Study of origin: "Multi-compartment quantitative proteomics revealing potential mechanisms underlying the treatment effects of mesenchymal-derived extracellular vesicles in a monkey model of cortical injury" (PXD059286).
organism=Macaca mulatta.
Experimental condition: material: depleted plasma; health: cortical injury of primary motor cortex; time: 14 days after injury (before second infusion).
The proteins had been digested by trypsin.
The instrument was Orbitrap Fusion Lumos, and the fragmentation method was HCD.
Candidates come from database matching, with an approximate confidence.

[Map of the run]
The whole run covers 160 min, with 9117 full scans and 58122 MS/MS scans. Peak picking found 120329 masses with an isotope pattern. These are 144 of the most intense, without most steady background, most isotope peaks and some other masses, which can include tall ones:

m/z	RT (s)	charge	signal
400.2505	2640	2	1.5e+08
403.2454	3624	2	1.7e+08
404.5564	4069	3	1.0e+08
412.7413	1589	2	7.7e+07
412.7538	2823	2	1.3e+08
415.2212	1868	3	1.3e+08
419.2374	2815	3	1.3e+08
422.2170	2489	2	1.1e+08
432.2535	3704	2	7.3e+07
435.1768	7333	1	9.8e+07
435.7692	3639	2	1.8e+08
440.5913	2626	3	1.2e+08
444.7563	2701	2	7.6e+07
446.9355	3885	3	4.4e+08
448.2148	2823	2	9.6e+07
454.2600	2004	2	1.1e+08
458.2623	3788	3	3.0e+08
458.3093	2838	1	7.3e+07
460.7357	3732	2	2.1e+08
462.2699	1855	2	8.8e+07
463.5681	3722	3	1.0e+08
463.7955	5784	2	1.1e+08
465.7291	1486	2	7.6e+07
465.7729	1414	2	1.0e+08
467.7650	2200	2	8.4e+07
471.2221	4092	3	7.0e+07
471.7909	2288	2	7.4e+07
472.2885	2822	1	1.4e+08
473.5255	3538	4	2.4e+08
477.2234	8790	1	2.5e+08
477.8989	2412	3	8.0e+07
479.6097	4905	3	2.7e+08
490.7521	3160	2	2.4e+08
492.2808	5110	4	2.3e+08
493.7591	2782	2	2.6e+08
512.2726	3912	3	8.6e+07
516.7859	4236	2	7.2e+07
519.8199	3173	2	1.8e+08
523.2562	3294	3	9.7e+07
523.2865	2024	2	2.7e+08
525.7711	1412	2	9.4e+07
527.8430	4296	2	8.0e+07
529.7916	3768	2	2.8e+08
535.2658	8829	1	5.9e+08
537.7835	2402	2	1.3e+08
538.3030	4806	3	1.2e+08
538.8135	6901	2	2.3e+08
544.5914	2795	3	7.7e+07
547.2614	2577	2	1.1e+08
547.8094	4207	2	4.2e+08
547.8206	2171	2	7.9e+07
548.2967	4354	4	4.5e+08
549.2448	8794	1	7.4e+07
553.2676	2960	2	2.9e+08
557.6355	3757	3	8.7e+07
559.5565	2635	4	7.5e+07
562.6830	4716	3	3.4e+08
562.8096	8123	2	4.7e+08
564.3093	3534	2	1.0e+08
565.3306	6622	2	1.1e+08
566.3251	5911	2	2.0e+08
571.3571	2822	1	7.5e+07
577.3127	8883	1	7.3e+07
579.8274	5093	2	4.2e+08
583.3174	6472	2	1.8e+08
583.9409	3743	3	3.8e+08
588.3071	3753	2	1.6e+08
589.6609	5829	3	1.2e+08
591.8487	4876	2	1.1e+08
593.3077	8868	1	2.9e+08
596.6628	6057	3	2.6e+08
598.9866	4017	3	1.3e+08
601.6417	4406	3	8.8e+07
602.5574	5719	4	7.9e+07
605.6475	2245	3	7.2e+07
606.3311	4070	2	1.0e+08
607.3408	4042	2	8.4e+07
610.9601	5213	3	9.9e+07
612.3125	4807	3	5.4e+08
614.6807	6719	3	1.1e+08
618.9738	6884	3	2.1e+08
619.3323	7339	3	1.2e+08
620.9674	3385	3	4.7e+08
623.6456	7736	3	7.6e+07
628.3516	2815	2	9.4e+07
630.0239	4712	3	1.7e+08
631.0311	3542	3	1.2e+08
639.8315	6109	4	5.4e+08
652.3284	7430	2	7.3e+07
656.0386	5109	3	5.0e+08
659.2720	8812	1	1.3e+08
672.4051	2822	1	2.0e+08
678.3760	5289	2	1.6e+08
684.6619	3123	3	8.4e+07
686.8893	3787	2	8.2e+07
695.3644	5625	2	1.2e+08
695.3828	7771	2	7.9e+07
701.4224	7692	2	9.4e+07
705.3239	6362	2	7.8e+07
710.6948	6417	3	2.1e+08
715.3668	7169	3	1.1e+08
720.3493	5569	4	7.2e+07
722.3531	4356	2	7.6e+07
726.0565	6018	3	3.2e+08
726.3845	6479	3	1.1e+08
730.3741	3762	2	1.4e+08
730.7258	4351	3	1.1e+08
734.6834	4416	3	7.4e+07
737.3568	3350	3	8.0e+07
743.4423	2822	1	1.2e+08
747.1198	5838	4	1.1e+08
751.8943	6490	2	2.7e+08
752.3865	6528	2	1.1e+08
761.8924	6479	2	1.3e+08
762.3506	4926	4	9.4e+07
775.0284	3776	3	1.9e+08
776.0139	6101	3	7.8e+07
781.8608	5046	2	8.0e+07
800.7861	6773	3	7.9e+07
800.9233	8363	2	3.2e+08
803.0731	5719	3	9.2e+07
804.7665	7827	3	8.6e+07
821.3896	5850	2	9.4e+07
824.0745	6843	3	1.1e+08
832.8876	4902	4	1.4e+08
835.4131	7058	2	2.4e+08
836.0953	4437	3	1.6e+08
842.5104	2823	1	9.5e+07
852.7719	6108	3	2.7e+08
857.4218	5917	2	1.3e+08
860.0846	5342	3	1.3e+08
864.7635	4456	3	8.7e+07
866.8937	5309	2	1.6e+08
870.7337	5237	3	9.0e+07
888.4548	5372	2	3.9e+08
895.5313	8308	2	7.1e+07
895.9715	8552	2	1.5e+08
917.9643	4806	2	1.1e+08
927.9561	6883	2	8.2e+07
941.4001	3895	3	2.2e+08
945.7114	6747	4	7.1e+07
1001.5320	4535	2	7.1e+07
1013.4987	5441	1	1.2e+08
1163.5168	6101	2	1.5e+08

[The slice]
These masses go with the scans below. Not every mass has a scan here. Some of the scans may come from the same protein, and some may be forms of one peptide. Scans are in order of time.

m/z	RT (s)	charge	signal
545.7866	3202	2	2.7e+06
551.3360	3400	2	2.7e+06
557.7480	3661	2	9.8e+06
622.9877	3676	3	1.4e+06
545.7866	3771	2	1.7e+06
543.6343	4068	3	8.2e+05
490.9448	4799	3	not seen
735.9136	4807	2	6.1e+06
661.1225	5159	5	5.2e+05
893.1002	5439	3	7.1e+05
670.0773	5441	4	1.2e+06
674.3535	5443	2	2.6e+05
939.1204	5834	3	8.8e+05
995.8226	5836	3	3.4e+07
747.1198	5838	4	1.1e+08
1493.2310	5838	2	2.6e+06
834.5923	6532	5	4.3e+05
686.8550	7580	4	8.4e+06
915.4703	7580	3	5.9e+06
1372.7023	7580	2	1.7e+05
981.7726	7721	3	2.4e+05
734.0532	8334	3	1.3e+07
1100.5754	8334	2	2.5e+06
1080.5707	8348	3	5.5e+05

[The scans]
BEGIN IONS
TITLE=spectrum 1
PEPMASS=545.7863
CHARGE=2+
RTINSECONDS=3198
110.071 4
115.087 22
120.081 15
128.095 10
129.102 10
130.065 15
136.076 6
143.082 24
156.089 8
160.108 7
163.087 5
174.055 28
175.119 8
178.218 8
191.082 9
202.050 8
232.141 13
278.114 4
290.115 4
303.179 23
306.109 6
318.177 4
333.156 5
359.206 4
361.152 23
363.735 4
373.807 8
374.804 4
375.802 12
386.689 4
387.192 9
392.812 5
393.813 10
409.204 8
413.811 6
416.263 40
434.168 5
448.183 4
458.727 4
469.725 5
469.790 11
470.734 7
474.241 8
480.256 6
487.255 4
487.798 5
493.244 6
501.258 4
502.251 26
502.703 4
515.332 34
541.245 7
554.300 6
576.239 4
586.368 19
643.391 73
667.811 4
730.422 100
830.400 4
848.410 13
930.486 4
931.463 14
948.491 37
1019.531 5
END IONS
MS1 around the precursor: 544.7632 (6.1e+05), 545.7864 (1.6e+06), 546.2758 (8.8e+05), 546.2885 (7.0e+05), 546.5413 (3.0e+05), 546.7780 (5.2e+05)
Candidate peptides:
#1 AAW[Dioxidation]SGAVLAGR: probable, 90%
Source protein: Alpha-1-B glycoprotein (A1BG, F7FJQ0)
Fragment annotation:
* 175.12 = y1+
* 232.14 = y2+
* 303.18 = y3+
* 416.26 = y4+
* 515.33 = y5+
* 586.37 = y6+
* 643.39 = y7+
* 730.42 = y8+
* 948.49 = y9+
* 1019.53 = y10+
* 143.08 = b2+
* 361.15 = b3+
* 448.18 = b4+
* 576.24 = b6+
* 930.49 = y9-H2O+
* 931.46 = y9-NH3+
* 501.26 = y10-H2O++
* 115.09 = a2+
* 333.16 = a3+
* 278.11 = internal W[Dioxidation]S-CO
* 290.12 = internal AW[Dioxidation]
* 306.11 = internal W[Dioxidation]S
* 434.17 = internal AW[Dioxidation]SG

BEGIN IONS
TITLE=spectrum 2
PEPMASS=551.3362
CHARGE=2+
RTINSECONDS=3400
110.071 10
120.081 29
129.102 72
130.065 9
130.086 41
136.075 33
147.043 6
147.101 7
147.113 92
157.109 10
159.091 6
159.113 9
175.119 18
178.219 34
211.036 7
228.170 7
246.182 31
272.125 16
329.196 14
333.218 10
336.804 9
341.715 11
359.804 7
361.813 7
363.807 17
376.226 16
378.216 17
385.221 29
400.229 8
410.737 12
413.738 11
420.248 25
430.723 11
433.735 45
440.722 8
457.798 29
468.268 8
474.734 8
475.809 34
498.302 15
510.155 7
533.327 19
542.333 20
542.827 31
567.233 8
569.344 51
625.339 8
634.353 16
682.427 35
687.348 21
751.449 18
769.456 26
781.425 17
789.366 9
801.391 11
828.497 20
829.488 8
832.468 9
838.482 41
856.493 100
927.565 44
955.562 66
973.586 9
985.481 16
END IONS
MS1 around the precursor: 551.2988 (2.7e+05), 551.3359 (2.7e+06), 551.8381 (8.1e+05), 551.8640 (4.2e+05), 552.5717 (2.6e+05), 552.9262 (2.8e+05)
Candidate peptides:
#1 RIDIALSSVK: secure, 99%
Source protein: Galectin-3-binding protein (EGK_09048, G7NH09)
Fragment annotation:
* 147.11 = y1+
* 246.18 = y2+
* 333.22 = y3+
* 420.25 = y4+
* 533.33 = y5+
* 832.47 = y8+
* 385.22 = b3+
* 498.30 = b4+
* 569.34 = b5+
* 682.43 = b6+
* 341.72 = b6++
* 769.46 = b7+
* 856.49 = b8+
* 955.56 = b9+
* 129.10 = y1-H2O+
* 130.09 = y1-NH3+
* 228.17 = y2-H2O+
* 927.57 = y9-H2O+
* 751.45 = b7-H2O+
* 376.23 = b7-H2O++
* 838.48 = b8-H2O+
* 828.50 = a8+
* 542.33 = precursor-H2O++
* 542.83 = precursor-NH3++

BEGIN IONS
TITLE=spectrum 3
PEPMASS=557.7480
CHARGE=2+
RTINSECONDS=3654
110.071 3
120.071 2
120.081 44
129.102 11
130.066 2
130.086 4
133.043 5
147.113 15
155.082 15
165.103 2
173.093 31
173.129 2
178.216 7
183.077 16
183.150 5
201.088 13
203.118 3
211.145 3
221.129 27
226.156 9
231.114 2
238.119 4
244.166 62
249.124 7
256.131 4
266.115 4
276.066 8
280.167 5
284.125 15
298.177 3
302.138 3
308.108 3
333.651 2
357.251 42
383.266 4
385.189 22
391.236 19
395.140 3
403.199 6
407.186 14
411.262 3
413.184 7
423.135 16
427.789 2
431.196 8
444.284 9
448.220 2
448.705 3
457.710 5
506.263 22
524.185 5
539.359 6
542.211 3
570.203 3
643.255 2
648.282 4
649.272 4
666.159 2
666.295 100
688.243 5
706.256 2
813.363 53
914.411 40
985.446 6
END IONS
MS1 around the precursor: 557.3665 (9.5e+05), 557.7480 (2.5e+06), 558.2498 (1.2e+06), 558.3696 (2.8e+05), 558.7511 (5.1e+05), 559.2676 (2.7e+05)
Candidate peptides: no confident match

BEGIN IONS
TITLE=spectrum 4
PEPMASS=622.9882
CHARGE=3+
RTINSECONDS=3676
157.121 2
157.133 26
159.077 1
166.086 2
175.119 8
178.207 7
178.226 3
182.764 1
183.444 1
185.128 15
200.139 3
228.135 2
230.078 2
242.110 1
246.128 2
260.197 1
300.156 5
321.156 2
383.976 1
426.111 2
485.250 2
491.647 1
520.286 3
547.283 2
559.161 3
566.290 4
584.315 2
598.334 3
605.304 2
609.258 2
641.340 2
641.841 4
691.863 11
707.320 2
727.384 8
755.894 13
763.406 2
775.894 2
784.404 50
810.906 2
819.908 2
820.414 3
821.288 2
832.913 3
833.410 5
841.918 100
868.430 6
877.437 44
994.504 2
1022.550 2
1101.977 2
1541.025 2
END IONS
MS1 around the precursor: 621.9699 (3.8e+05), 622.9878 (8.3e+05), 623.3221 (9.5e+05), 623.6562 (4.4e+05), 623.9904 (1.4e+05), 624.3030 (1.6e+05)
Candidate peptides:
#1 LADGGATNQGRVEIFYR: secure, 99%
Source protein: Galectin-3-binding protein (EGK_09048, G7NH09)
Fragment annotation:
* 175.12 = y1+
* 485.25 = y3+
* 598.33 = y4+
* 727.38 = y5+
* 520.29 = y8++
* 584.32 = y9++
* 641.34 = y10++
* 755.89 = y13++
* 784.40 = y14++
* 841.92 = y15++
* 877.44 = y16++
* 185.13 = b2+
* 300.16 = b3+
* 691.86 = b14++
* 321.16 = y2-NH3+
* 1022.55 = y8-NH3+
* 775.89 = y14-NH3++
* 832.91 = y15-H2O++
* 833.41 = y15-NH3++
* 868.43 = y16-H2O++
* 157.13 = a2+
* 230.08 = internal DGG

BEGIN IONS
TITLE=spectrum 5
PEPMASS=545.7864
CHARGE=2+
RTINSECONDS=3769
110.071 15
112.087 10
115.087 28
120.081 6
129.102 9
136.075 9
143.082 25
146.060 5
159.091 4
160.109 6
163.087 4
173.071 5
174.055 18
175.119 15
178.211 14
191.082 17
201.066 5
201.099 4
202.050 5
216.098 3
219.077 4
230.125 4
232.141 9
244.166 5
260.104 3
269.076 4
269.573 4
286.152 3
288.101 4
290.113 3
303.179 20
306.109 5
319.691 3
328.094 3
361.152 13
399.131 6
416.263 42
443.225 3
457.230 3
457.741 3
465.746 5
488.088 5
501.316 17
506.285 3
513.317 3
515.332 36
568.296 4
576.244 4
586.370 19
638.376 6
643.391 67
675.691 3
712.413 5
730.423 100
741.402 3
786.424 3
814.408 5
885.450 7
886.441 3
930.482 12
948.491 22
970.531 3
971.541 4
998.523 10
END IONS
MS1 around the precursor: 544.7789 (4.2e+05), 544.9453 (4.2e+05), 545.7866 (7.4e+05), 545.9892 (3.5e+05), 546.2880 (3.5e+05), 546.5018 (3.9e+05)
Same precursor as scan 1, but 10 min later. Shared peaks include that scan's y2+, y3+, y4+, y5+, y6+, y7+, y8+ and y9+.
Candidate peptides:
#1 AAW[Dioxidation]SGAVLAGR: probable, 90%
Source protein: Alpha-1-B glycoprotein (A1BG, F7FJQ0)
Fragment annotation:
* 175.12 = y1+
* 232.14 = y2+
* 303.18 = y3+
* 416.26 = y4+
* 515.33 = y5+
* 586.37 = y6+
* 643.39 = y7+
* 730.42 = y8+
* 948.49 = y9+
* 143.08 = b2+
* 361.15 = b3+
* 576.24 = b6+
* 286.15 = y3-NH3+
* 712.41 = y8-H2O+
* 930.48 = y9-H2O+
* 465.75 = y9-H2O++
* 115.09 = a2+
* 216.10 = internal SGA
* 288.10 = internal W[Dioxidation]S-H2O
* 290.11 = internal AW[Dioxidation]
* 306.11 = internal W[Dioxidation]S
* 112.09 = immonium R-NH3
* 159.09 = immonium W

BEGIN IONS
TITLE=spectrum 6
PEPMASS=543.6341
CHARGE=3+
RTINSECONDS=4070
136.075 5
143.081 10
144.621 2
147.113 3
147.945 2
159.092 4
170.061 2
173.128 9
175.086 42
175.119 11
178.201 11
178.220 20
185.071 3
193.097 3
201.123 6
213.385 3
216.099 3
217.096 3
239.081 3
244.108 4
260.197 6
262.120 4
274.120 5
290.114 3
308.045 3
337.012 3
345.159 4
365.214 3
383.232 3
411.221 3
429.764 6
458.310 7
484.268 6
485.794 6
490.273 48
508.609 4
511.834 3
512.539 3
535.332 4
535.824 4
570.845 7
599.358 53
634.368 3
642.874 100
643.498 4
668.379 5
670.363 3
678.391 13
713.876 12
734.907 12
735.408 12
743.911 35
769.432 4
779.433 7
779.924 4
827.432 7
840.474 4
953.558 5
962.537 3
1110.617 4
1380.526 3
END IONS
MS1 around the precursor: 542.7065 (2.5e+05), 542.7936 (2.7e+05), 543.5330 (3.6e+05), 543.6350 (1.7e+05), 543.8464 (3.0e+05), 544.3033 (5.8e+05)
Candidate peptides:
#1 AAW[Oxidation]SGAVLAGRDAVLR: probable, 90%
Source protein: Alpha-1-B glycoprotein (A1BG, F7FJQ0)
Fragment annotation:
* 175.12 = y1+
* 458.31 = y4+
* 485.79 = y9++
* 535.33 = y10++
* 570.85 = y11++
* 599.36 = y12++
* 642.87 = y13++
* 743.91 = y14++
* 779.43 = y15++
* 143.08 = b2+
* 345.16 = b3+
* 769.43 = y7-NH3+
* 840.47 = y8-NH3+
* 953.56 = y9-NH3+
* 634.37 = y13-NH3++
* 734.91 = y14-H2O++
* 735.41 = y14-NH3++
* 216.10 = internal SGA
* 262.12 = internal W[Oxidation]S-CO
* 274.12 = internal AW[Oxidation]
* 290.11 = internal W[Oxidation]S
* 159.09 = immonium W

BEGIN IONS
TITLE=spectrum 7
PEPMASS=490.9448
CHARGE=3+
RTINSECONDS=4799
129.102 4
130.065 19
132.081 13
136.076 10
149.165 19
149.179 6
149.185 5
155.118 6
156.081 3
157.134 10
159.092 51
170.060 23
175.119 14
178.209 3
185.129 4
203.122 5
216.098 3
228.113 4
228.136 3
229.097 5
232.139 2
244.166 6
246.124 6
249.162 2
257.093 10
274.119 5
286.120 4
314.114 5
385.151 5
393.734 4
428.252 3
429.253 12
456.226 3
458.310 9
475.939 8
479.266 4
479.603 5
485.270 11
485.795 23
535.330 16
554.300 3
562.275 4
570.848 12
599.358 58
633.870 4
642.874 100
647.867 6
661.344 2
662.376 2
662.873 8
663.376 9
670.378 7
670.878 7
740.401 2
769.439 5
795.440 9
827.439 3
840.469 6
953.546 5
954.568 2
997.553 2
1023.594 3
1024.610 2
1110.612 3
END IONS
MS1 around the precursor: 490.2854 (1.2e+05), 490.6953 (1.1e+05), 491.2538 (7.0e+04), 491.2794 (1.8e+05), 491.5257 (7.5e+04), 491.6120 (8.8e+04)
Compared with scan 6, this peptide measures about 158.07 Da lighter. Recurring here: that scan's y1+, y4+, y9++, y10++, y11++, y12++ and y13++.
Candidate peptides:
#1 WSGAVLAGRDAVLR: secure, 99%
Source protein: Alpha-1-B glycoprotein (A1BG, F7FJQ0)
Fragment annotation:
* 175.12 = y1+
* 458.31 = y4+
* 393.73 = y7++
* 429.25 = y8++
* 485.80 = y9++
* 535.33 = y10++
* 570.85 = y11++
* 599.36 = y12++
* 642.87 = y13++
* 274.12 = b2+
* 769.44 = y7-NH3+
* 840.47 = y8-NH3+
* 633.87 = y13-H2O++
* 246.12 = a2+
* 485.27 = precursor-NH3+++
* 157.13 = internal LA-CO
* 185.13 = internal LA
* 216.10 = internal SGA
* 228.14 = internal GAV
* 159.09 = immonium W

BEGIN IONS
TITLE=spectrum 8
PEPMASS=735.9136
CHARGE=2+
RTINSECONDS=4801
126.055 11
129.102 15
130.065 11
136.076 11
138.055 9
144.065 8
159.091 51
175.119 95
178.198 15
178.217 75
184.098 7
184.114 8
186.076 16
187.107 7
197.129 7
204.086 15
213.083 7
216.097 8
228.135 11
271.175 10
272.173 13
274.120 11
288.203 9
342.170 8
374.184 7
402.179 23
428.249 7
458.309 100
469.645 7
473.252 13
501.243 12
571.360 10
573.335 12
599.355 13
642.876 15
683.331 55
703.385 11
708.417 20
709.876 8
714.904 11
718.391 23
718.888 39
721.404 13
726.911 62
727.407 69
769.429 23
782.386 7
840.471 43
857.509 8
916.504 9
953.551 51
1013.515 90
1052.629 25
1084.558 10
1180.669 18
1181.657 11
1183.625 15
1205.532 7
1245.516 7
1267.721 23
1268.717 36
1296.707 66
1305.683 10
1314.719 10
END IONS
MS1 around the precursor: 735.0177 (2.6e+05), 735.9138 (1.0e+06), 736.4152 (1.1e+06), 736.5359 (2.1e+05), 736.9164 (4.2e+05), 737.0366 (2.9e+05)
Same neutral mass as scan 7, in a different charge state and at about the same time. Recurring here: that scan's b2+, y1+, y4+, y12++ and y13++.
Candidate peptides:
#1 WSGAVLAGRDAVLR: secure, 99%
Source protein: Alpha-1-B glycoprotein (A1BG, F7FJQ0)
Fragment annotation:
* 175.12 = y1+
* 288.20 = y2+
* 458.31 = y4+
* 573.34 = y5+
* 599.36 = y12++
* 642.88 = y13++
* 274.12 = b2+
* 402.18 = b4+
* 501.24 = b5+
* 1013.52 = b10+
* 1084.56 = b11+
* 1183.63 = b12+
* 1296.71 = b13+
* 271.18 = y2-NH3+
* 769.43 = y7-NH3+
* 840.47 = y8-NH3+
* 953.55 = y9-NH3+
* 1052.63 = y10-NH3+
* 1180.67 = y12-NH3+
* 1267.72 = y13-NH3+
* 374.18 = a4+
* 473.25 = a5+
* 1268.72 = a13+
* 726.91 = precursor-H2O++
* 727.41 = precursor-NH3++
* 216.10 = internal SGA
* 228.14 = internal GAV
* 159.09 = immonium W

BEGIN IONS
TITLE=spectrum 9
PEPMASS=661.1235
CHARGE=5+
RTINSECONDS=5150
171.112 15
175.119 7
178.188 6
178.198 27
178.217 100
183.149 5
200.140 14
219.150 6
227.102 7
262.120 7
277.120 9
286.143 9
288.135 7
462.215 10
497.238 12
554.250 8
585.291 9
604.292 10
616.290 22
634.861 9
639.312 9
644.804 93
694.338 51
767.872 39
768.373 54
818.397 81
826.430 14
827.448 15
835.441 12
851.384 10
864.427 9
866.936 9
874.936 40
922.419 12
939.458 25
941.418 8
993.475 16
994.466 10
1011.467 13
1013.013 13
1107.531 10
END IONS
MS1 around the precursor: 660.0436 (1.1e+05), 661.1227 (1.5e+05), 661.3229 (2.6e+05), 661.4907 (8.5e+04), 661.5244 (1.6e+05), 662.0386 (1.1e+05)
Candidate peptides:
#1 AVDTVHTPEAAANFELTFVGPQHAGSYRC[Carbamidomethyl]R: probable, 90%
Source protein: Alpha-1-B glycoprotein (A1BG, F7FJQ0)
Fragment annotation:
* 175.12 = y1+
* 616.29 = y10++
* 644.80 = y11++
* 694.34 = y12++
* 767.87 = y13++
* 818.40 = y14++
* 874.94 = y15++
* 939.46 = y16++
* 171.11 = b2+
* 286.14 = b3+
* 639.31 = b13++
* 227.10 = internal PE
* 262.12 = internal NF
* 277.12 = internal FE
* 768.37 = y13++ isotope

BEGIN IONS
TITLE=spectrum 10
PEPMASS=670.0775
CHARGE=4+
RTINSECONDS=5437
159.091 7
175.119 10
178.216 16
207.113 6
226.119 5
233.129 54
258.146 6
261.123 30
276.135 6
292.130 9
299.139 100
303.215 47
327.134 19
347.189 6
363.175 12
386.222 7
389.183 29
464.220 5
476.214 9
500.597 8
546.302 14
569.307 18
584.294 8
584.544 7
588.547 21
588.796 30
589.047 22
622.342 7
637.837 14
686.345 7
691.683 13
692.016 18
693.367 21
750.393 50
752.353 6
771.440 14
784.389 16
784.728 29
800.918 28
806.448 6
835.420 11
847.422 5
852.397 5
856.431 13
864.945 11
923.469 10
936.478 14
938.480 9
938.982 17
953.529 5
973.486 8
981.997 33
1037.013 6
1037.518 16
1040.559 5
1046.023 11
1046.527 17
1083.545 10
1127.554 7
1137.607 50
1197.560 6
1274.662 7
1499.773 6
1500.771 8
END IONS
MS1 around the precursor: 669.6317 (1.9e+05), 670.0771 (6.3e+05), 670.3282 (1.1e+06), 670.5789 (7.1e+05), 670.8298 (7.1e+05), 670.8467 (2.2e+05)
Candidate peptides:
#1 YYPYQSFQTPQHPSFLFQDKR: secure, 99%
Source protein: Galectin-3-binding protein (EGK_09048, G7NH09)
Fragment annotation:
* 175.12 = y1+
* 303.22 = y2+
* 546.30 = y4+
* 693.37 = y5+
* 347.19 = y5++
* 806.45 = y6+
* 953.53 = y7+
* 1040.56 = y8+
* 1137.61 = y9+
* 569.31 = y9++
* 1274.66 = y10+
* 637.84 = y10++
* 1499.77 = y12+
* 750.39 = y12++
* 500.60 = y12+++
* 800.92 = y13++
* 864.95 = y14++
* 938.48 = y15++
* 982.00 = y16++
* 1046.02 = y17++
* 1127.55 = y18++
* 784.39 = y19+++
* 588.55 = y19++++
* 327.13 = b2+
* 856.43 = y14-NH3++
* 973.49 = y16-NH3++
* 1037.01 = y17-H2O++
* 1037.52 = y17-NH3++
* 299.14 = a2+
* 226.12 = internal PQ
* 233.13 = internal YP-CO
* 261.12 = internal YP
* 276.14 = internal FQ
* 292.13 = internal YQ
* 363.18 = internal PQH
* 389.18 = internal PYQ
* 476.21 = internal PYQS
* 588.80 = y19++++ isotope
* 589.05 = y19++++ 2nd isotope
* 784.73 = y19+++ isotope
* 938.98 = y15++ isotope
* 1046.53 = y17++ isotope
* 1500.77 = y12+ isotope

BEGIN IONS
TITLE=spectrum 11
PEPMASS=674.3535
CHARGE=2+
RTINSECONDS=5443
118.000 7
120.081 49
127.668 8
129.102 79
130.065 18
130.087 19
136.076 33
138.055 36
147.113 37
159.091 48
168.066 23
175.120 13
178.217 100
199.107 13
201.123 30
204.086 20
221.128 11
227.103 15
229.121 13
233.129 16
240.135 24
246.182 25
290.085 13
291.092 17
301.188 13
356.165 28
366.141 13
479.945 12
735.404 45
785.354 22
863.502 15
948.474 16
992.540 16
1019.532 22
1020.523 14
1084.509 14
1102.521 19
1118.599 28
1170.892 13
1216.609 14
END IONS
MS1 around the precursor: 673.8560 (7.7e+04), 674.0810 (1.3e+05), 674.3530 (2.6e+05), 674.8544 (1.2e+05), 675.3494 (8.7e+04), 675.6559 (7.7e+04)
Candidate peptides: no confident match

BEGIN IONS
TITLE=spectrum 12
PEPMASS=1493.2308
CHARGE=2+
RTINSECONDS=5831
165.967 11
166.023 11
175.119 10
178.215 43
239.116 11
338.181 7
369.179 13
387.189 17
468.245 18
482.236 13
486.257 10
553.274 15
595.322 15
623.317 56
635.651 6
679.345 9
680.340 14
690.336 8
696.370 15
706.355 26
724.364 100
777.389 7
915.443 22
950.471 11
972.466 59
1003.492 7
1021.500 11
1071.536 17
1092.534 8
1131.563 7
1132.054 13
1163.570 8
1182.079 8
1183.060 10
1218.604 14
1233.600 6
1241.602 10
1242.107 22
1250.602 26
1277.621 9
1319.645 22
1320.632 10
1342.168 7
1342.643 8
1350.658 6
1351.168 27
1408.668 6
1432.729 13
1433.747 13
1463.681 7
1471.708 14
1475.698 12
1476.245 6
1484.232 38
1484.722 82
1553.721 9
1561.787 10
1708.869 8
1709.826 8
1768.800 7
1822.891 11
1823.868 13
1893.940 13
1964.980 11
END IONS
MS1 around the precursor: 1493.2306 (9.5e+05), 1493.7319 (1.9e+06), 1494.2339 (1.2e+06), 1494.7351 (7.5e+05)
Candidate peptides:
#1 AVDTVHTPEAAANFELTFVGPQHAGSYR: secure, 99%
Source protein: Alpha-1-B glycoprotein (A1BG, F7FJQ0)
Fragment annotation:
* 175.12 = y1+
* 338.18 = y2+
* 482.24 = y4+
* 553.27 = y5+
* 690.34 = y6+
* 915.44 = y8+
* 972.47 = y9+
* 1071.54 = y10+
* 1218.60 = y11+
* 1319.65 = y12+
* 1432.73 = y13+
* 1561.79 = y14+
* 1708.87 = y15+
* 1822.89 = y16+
* 1893.94 = y17+
* 1964.98 = y18+
* 1131.56 = y21++
* 1182.08 = y22++
* 1250.60 = y23++
* 1350.66 = y25++
* 387.19 = b4+
* 486.26 = b5+
* 623.32 = b6+
* 724.36 = b7+
* 950.47 = b9+
* 1021.50 = b10+
* 1092.53 = b11+
* 1163.57 = b12+
* 1277.62 = b13+
* 1553.72 = b15+
* 1241.60 = y23-H2O++
* 1242.11 = y23-NH3++
* 1342.17 = y25-NH3++
* 369.18 = b4-H2O+
* 468.25 = b5-H2O+
* 706.36 = b7-H2O+
* 1003.49 = b10-H2O+
* 595.32 = a6+
* 696.37 = a7+
* 1484.23 = precursor-H2O++
* 1484.72 = precursor-NH3++
* 239.12 = internal HT

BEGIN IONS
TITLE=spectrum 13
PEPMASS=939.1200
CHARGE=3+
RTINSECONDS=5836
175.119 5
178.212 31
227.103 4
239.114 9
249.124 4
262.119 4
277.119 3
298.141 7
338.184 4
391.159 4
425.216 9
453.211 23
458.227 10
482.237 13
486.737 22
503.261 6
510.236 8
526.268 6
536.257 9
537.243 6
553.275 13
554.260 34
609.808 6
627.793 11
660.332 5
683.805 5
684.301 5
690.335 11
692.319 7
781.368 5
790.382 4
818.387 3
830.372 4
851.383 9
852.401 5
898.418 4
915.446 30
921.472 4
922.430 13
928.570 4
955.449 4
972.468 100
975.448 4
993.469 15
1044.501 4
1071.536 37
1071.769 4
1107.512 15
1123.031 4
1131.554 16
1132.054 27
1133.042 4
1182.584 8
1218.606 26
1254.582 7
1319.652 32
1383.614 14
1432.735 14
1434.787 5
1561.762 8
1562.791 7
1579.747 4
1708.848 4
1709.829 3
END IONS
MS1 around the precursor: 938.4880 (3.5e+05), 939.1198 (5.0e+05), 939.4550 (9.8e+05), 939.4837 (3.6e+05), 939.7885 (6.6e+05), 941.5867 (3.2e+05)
Relative to scan 12, this peptide measures about 170.11 Da lighter. Recurring here: scan 12's y8+, y9+, y10+, y11+, y12+, y13+, y15+ and y21++. Shifted by that mass: that scan's b6+ to 453.21 (b4+ here), b7+ to 554.26 (b5+ here), b11+ to 922.43 (b9+ here), b12+ to 993.47 (b10+ here), b13+ to 1107.51 (b11+ here).
Candidate peptides:
#1 DTVHTPEAAANFELTFVGPQHAGSYR: secure, 99%
Source protein: Alpha-1-B glycoprotein (A1BG, F7FJQ0)
Fragment annotation:
* 175.12 = y1+
* 338.18 = y2+
* 425.22 = y3+
* 482.24 = y4+
* 553.28 = y5+
* 690.34 = y6+
* 818.39 = y7+
* 915.45 = y8+
* 458.23 = y8++
* 972.47 = y9+
* 486.74 = y9++
* 1071.54 = y10+
* 1218.61 = y11+
* 609.81 = y11++
* 1319.65 = y12+
* 660.33 = y12++
* 1432.74 = y13+
* 1708.85 = y15+
* 1131.55 = y21++
* 453.21 = b4+
* 554.26 = b5+
* 922.43 = b9+
* 993.47 = b10+
* 1107.51 = b11+
* 1254.58 = b12+
* 627.79 = b12++
* 1383.61 = b13+
* 692.32 = b13++
* 1132.05 = b21++
* 898.42 = y8-NH3+
* 955.45 = y9-NH3+
* 298.14 = b3-H2O+
* 975.45 = b10-H2O+
* 683.81 = b13-NH3++
* 1579.75 = b15-H2O+
* 790.38 = b15-H2O++
* 1123.03 = b21-H2O++
* 227.10 = internal PE
* 239.11 = internal HT
* 249.12 = internal TF
* 262.12 = internal NF
* 277.12 = internal FE
* 684.30 = b13-NH3++ isotope

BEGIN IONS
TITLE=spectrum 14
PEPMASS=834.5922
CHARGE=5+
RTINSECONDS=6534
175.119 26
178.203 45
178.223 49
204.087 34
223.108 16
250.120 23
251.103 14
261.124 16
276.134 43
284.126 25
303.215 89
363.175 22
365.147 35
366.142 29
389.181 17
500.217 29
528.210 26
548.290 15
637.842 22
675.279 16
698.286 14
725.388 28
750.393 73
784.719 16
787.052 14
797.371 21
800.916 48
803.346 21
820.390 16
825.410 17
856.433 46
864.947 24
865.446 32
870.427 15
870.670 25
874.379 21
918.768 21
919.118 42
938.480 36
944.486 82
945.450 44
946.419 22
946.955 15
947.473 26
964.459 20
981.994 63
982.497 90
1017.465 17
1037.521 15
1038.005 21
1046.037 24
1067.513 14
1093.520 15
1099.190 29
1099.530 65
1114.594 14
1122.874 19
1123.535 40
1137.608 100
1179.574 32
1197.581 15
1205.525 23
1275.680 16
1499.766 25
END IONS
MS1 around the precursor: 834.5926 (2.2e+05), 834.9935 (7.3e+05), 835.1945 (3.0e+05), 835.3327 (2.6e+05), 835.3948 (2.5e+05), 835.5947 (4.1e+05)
Against scan 10, the neutral mass is about 1491.64 Da heavier. Shared peaks include that scan's y9+, y10++, y12+, y12++, y13++, y14++, y15++ and y16++.
Candidate peptides:
#1 YSNYFQAPSDYRYYPYQSFQTPQHPSFLFQDKR: secure, 99%
Source protein: Galectin-3-binding protein (EGK_09048, G7NH09)
Fragment annotation:
* 175.12 = y1+
* 303.22 = y2+
* 1137.61 = y9+
* 637.84 = y10++
* 1499.77 = y12+
* 750.39 = y12++
* 800.92 = y13++
* 864.95 = y14++
* 938.48 = y15++
* 981.99 = y16++
* 1099.19 = y26+++
* 1122.87 = y27+++
* 251.10 = b2+
* 365.15 = b3+
* 528.21 = b4+
* 675.28 = b5+
* 803.35 = b6+
* 874.38 = b7+
* 856.43 = y14-NH3++
* 1037.52 = y17-NH3++
* 223.11 = a2+
* 500.22 = a4+
* 261.12 = internal YP
* 276.13 = internal FQ
* 389.18 = internal PYQ
* 865.45 = y14++ isotope
* 982.50 = y16++ isotope
* 1099.53 = y26+++ isotope

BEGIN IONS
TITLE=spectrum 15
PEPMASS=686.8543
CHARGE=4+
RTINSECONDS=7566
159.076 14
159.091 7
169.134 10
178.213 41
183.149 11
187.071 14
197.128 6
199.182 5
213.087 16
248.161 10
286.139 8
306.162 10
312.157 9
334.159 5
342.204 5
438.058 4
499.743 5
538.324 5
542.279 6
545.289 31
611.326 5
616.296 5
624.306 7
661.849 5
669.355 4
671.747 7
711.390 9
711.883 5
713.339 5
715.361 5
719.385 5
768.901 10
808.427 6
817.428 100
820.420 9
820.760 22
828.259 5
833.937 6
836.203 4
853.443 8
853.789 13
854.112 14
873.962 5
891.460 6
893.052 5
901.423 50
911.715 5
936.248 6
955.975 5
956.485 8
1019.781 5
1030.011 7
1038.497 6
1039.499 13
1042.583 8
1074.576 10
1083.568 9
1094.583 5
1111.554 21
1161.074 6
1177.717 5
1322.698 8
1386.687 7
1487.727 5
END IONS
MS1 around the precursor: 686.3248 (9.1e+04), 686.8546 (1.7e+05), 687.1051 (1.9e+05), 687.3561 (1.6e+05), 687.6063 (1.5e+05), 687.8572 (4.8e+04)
Candidate peptides:
#1 DAVLRC[Carbamidomethyl]EGPIPDVTFELLREGETK: secure, 99%
Source protein: Alpha-1-B glycoprotein (A1BG, F7FJQ0)
Fragment annotation:
* 248.16 = y2+
* 1074.58 = y9+
* 611.33 = y10++
* 1322.70 = y11+
* 661.85 = y11++
* 711.39 = y12++
* 768.90 = y13++
* 817.43 = y14++
* 545.29 = y14+++
* 873.96 = y15++
* 820.42 = y21+++
* 853.44 = y22+++
* 187.07 = b2+
* 286.14 = b3+
* 715.36 = b6+
* 901.42 = b8+
* 499.74 = b9++
* 1111.55 = b10+
* 808.43 = y14-H2O++
* 159.08 = a2+
* 1083.57 = a10+
* 213.09 = internal PD
* 312.16 = internal PDV
* 820.76 = y21+++ isotope

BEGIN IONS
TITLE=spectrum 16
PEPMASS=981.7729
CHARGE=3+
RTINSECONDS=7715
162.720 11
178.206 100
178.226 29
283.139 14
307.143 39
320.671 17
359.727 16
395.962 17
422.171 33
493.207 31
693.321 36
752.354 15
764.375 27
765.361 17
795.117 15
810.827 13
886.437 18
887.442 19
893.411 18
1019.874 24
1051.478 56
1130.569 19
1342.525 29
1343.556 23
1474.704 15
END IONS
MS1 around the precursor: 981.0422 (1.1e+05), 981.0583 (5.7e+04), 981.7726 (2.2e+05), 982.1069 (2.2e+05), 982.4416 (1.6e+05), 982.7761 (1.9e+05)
Candidate peptides:
#1 AAFGQGSGPIMLDEVQC[Carbamidomethyl]MGTEASLADC[Carbamidomethyl]K: probable, 90%
Source protein: Galectin-3-binding protein (EGK_09048, G7NH09)
Fragment annotation:
* 307.14 = y2+
* 422.17 = y3+
* 493.21 = y4+
* 693.32 = y6+
* 764.38 = y7+
* 893.41 = y8+
* 1051.48 = y10+
* 1342.53 = y12+
* 886.44 = b10+
* 1130.57 = b12+
* 887.44 = b10+ isotope

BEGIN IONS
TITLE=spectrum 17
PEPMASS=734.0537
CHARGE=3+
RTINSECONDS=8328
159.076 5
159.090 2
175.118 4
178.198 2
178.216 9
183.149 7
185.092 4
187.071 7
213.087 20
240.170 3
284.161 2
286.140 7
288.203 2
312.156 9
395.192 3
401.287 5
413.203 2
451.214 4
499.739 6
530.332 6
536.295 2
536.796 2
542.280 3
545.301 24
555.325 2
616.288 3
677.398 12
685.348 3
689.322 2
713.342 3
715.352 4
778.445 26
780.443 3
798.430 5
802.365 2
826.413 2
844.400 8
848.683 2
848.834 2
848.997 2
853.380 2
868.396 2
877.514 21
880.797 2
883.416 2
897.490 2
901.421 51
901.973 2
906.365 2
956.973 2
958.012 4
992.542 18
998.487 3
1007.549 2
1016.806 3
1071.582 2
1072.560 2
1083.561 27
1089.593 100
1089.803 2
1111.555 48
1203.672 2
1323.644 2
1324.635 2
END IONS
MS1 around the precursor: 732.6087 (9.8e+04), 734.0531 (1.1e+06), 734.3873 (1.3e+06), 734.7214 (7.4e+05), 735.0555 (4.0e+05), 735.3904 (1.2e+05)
Compared with scan 15, the neutral mass is about 544.25 Da lighter. The peaks in common include that scan's b2+, b3+, b6+, b8+, b9++ and b10+. Moved by the same mass, divided by the ion's charge: that scan's y9+ to 530.33 (y4+ here), y11+ to 778.45 (y6+ here), y14++ to 545.30 (y9++ here).
Candidate peptides:
#1 DAVLRC[Carbamidomethyl]EGPIPDVTFELLR: secure, 99%
Source protein: Alpha-1-B glycoprotein (A1BG, F7FJQ0)
Fragment annotation:
* 175.12 = y1+
* 288.20 = y2+
* 401.29 = y3+
* 530.33 = y4+
* 677.40 = y5+
* 778.45 = y6+
* 877.51 = y7+
* 992.54 = y8+
* 1089.59 = y9+
* 545.30 = y9++
* 958.01 = y16++
* 1007.55 = y17++
* 187.07 = b2+
* 286.14 = b3+
* 555.33 = b5+
* 715.35 = b6+
* 844.40 = b7+
* 901.42 = b8+
* 451.21 = b8++
* 499.74 = b9++
* 1111.56 = b10+
* 1323.64 = b12+
* 956.97 = b17++
* 1071.58 = y9-H2O+
* 1072.56 = y9-NH3+
* 536.30 = y9-H2O++
* 883.42 = b8-H2O+
* 159.08 = a2+
* 1083.56 = a10+
* 185.09 = internal PD-CO
* 213.09 = internal PD
* 312.16 = internal PDV
* 413.20 = internal PDVT
* 536.80 = y9-H2O++ isotope

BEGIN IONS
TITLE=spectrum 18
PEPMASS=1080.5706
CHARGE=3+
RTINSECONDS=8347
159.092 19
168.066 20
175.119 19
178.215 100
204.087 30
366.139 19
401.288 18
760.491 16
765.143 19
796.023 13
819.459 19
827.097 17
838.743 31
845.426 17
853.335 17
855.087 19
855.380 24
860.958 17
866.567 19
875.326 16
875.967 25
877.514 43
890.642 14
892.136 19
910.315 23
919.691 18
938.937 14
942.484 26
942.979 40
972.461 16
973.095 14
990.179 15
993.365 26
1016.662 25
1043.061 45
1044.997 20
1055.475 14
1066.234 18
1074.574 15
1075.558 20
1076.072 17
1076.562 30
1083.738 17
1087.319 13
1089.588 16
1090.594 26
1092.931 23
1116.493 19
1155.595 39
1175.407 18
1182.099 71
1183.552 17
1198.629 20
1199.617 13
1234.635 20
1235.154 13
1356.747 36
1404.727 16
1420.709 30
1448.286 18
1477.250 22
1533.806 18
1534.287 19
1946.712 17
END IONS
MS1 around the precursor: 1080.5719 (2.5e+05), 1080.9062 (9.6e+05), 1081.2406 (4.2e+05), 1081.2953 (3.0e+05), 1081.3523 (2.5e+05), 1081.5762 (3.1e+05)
Relative to scan 17, the neutral mass is about 1039.55 Da heavier. Shared peaks include that scan's y1+, y3+, y7+ and y9+.
Candidate peptides:
#1 AAWSGAVLAGRDAVLRC[Carbamidomethyl]EGPIPDVTFELLR: uncertain, 60%
#2 anything else: uncertain, 40%
Source protein: Alpha-1-B glycoprotein (A1BG, F7FJQ0), if the peptide is right
Fragment annotation:
* 175.12 = y1+
* 401.29 = y3+
* 877.51 = y7+
* 1089.59 = y9+
* 1356.75 = y12+
* 1043.06 = y18++
* 1155.60 = b12+
* 942.48 = b18++
* 1076.07 = b21++
* 1182.10 = b23++
* 1198.63 = y21-NH3++
* 1074.57 = precursor-H2O+++
* 159.09 = immonium W
* 942.98 = b18++ isotope

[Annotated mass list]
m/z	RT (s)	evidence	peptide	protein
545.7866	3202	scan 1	AAW[Dioxidation]SGAVLAGR	A1BG
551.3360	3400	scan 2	RIDIALSSVK	Galectin-3-binding protein (G7NH09)
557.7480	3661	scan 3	no label	-
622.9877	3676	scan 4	LADGGATNQGRVEIFYR	Galectin-3-binding protein (G7NH09)
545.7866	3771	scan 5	AAW[Dioxidation]SGAVLAGR	A1BG
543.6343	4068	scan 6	AAW[Oxidation]SGAVLAGRDAVLR	A1BG
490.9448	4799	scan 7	WSGAVLAGRDAVLR	A1BG
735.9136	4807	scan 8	WSGAVLAGRDAVLR	A1BG
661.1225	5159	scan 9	AVDTVHTPEAAANFELTFVGPQHAGSYRC[Carbamidomethyl]R	A1BG
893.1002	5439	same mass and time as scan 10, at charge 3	YYPYQSFQTPQHPSFLFQDKR	Galectin-3-binding protein (G7NH09)
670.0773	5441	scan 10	YYPYQSFQTPQHPSFLFQDKR	Galectin-3-binding protein (G7NH09)
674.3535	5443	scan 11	no label	-
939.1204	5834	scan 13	DTVHTPEAAANFELTFVGPQHAGSYR	A1BG
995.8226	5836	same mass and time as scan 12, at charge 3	AVDTVHTPEAAANFELTFVGPQHAGSYR	A1BG
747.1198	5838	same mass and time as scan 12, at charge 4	AVDTVHTPEAAANFELTFVGPQHAGSYR	A1BG
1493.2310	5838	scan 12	AVDTVHTPEAAANFELTFVGPQHAGSYR	A1BG
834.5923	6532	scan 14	YSNYFQAPSDYRYYPYQSFQTPQHPSFLFQDKR	Galectin-3-binding protein (G7NH09)
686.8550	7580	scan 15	DAVLRC[Carbamidomethyl]EGPIPDVTFELLREGETK	A1BG
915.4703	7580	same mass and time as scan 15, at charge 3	DAVLRC[Carbamidomethyl]EGPIPDVTFELLREGETK	A1BG
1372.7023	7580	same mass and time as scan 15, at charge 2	DAVLRC[Carbamidomethyl]EGPIPDVTFELLREGETK	A1BG
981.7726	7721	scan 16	AAFGQGSGPIMLDEVQC[Carbamidomethyl]MGTEASLADC[Carbamidomethyl]K	Galectin-3-binding protein (G7NH09)
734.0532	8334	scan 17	DAVLRC[Carbamidomethyl]EGPIPDVTFELLR	A1BG
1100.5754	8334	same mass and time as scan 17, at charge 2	DAVLRC[Carbamidomethyl]EGPIPDVTFELLR	A1BG
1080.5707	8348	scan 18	AAWSGAVLAGRDAVLRC[Carbamidomethyl]EGPIPDVTFELLR (uncertain)	A1BG, if the peptide is right

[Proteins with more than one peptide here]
- Scans 1, 5, 6, 7, 8, 9, 12, 13, 15 and 17: 8 peptides of Alpha-1-B glycoprotein (A1BG, F7FJQ0). These scans cover residues 460-524 of its 549 residues. Scan 18 may belong here too.
- Scans 2, 4, 10, 14 and 16: 5 peptides of Galectin-3-binding protein (EGK_09048, G7NH09). These scans cover residues 28-44, 79-106, 218-227 and 444-476 of its 586 residues.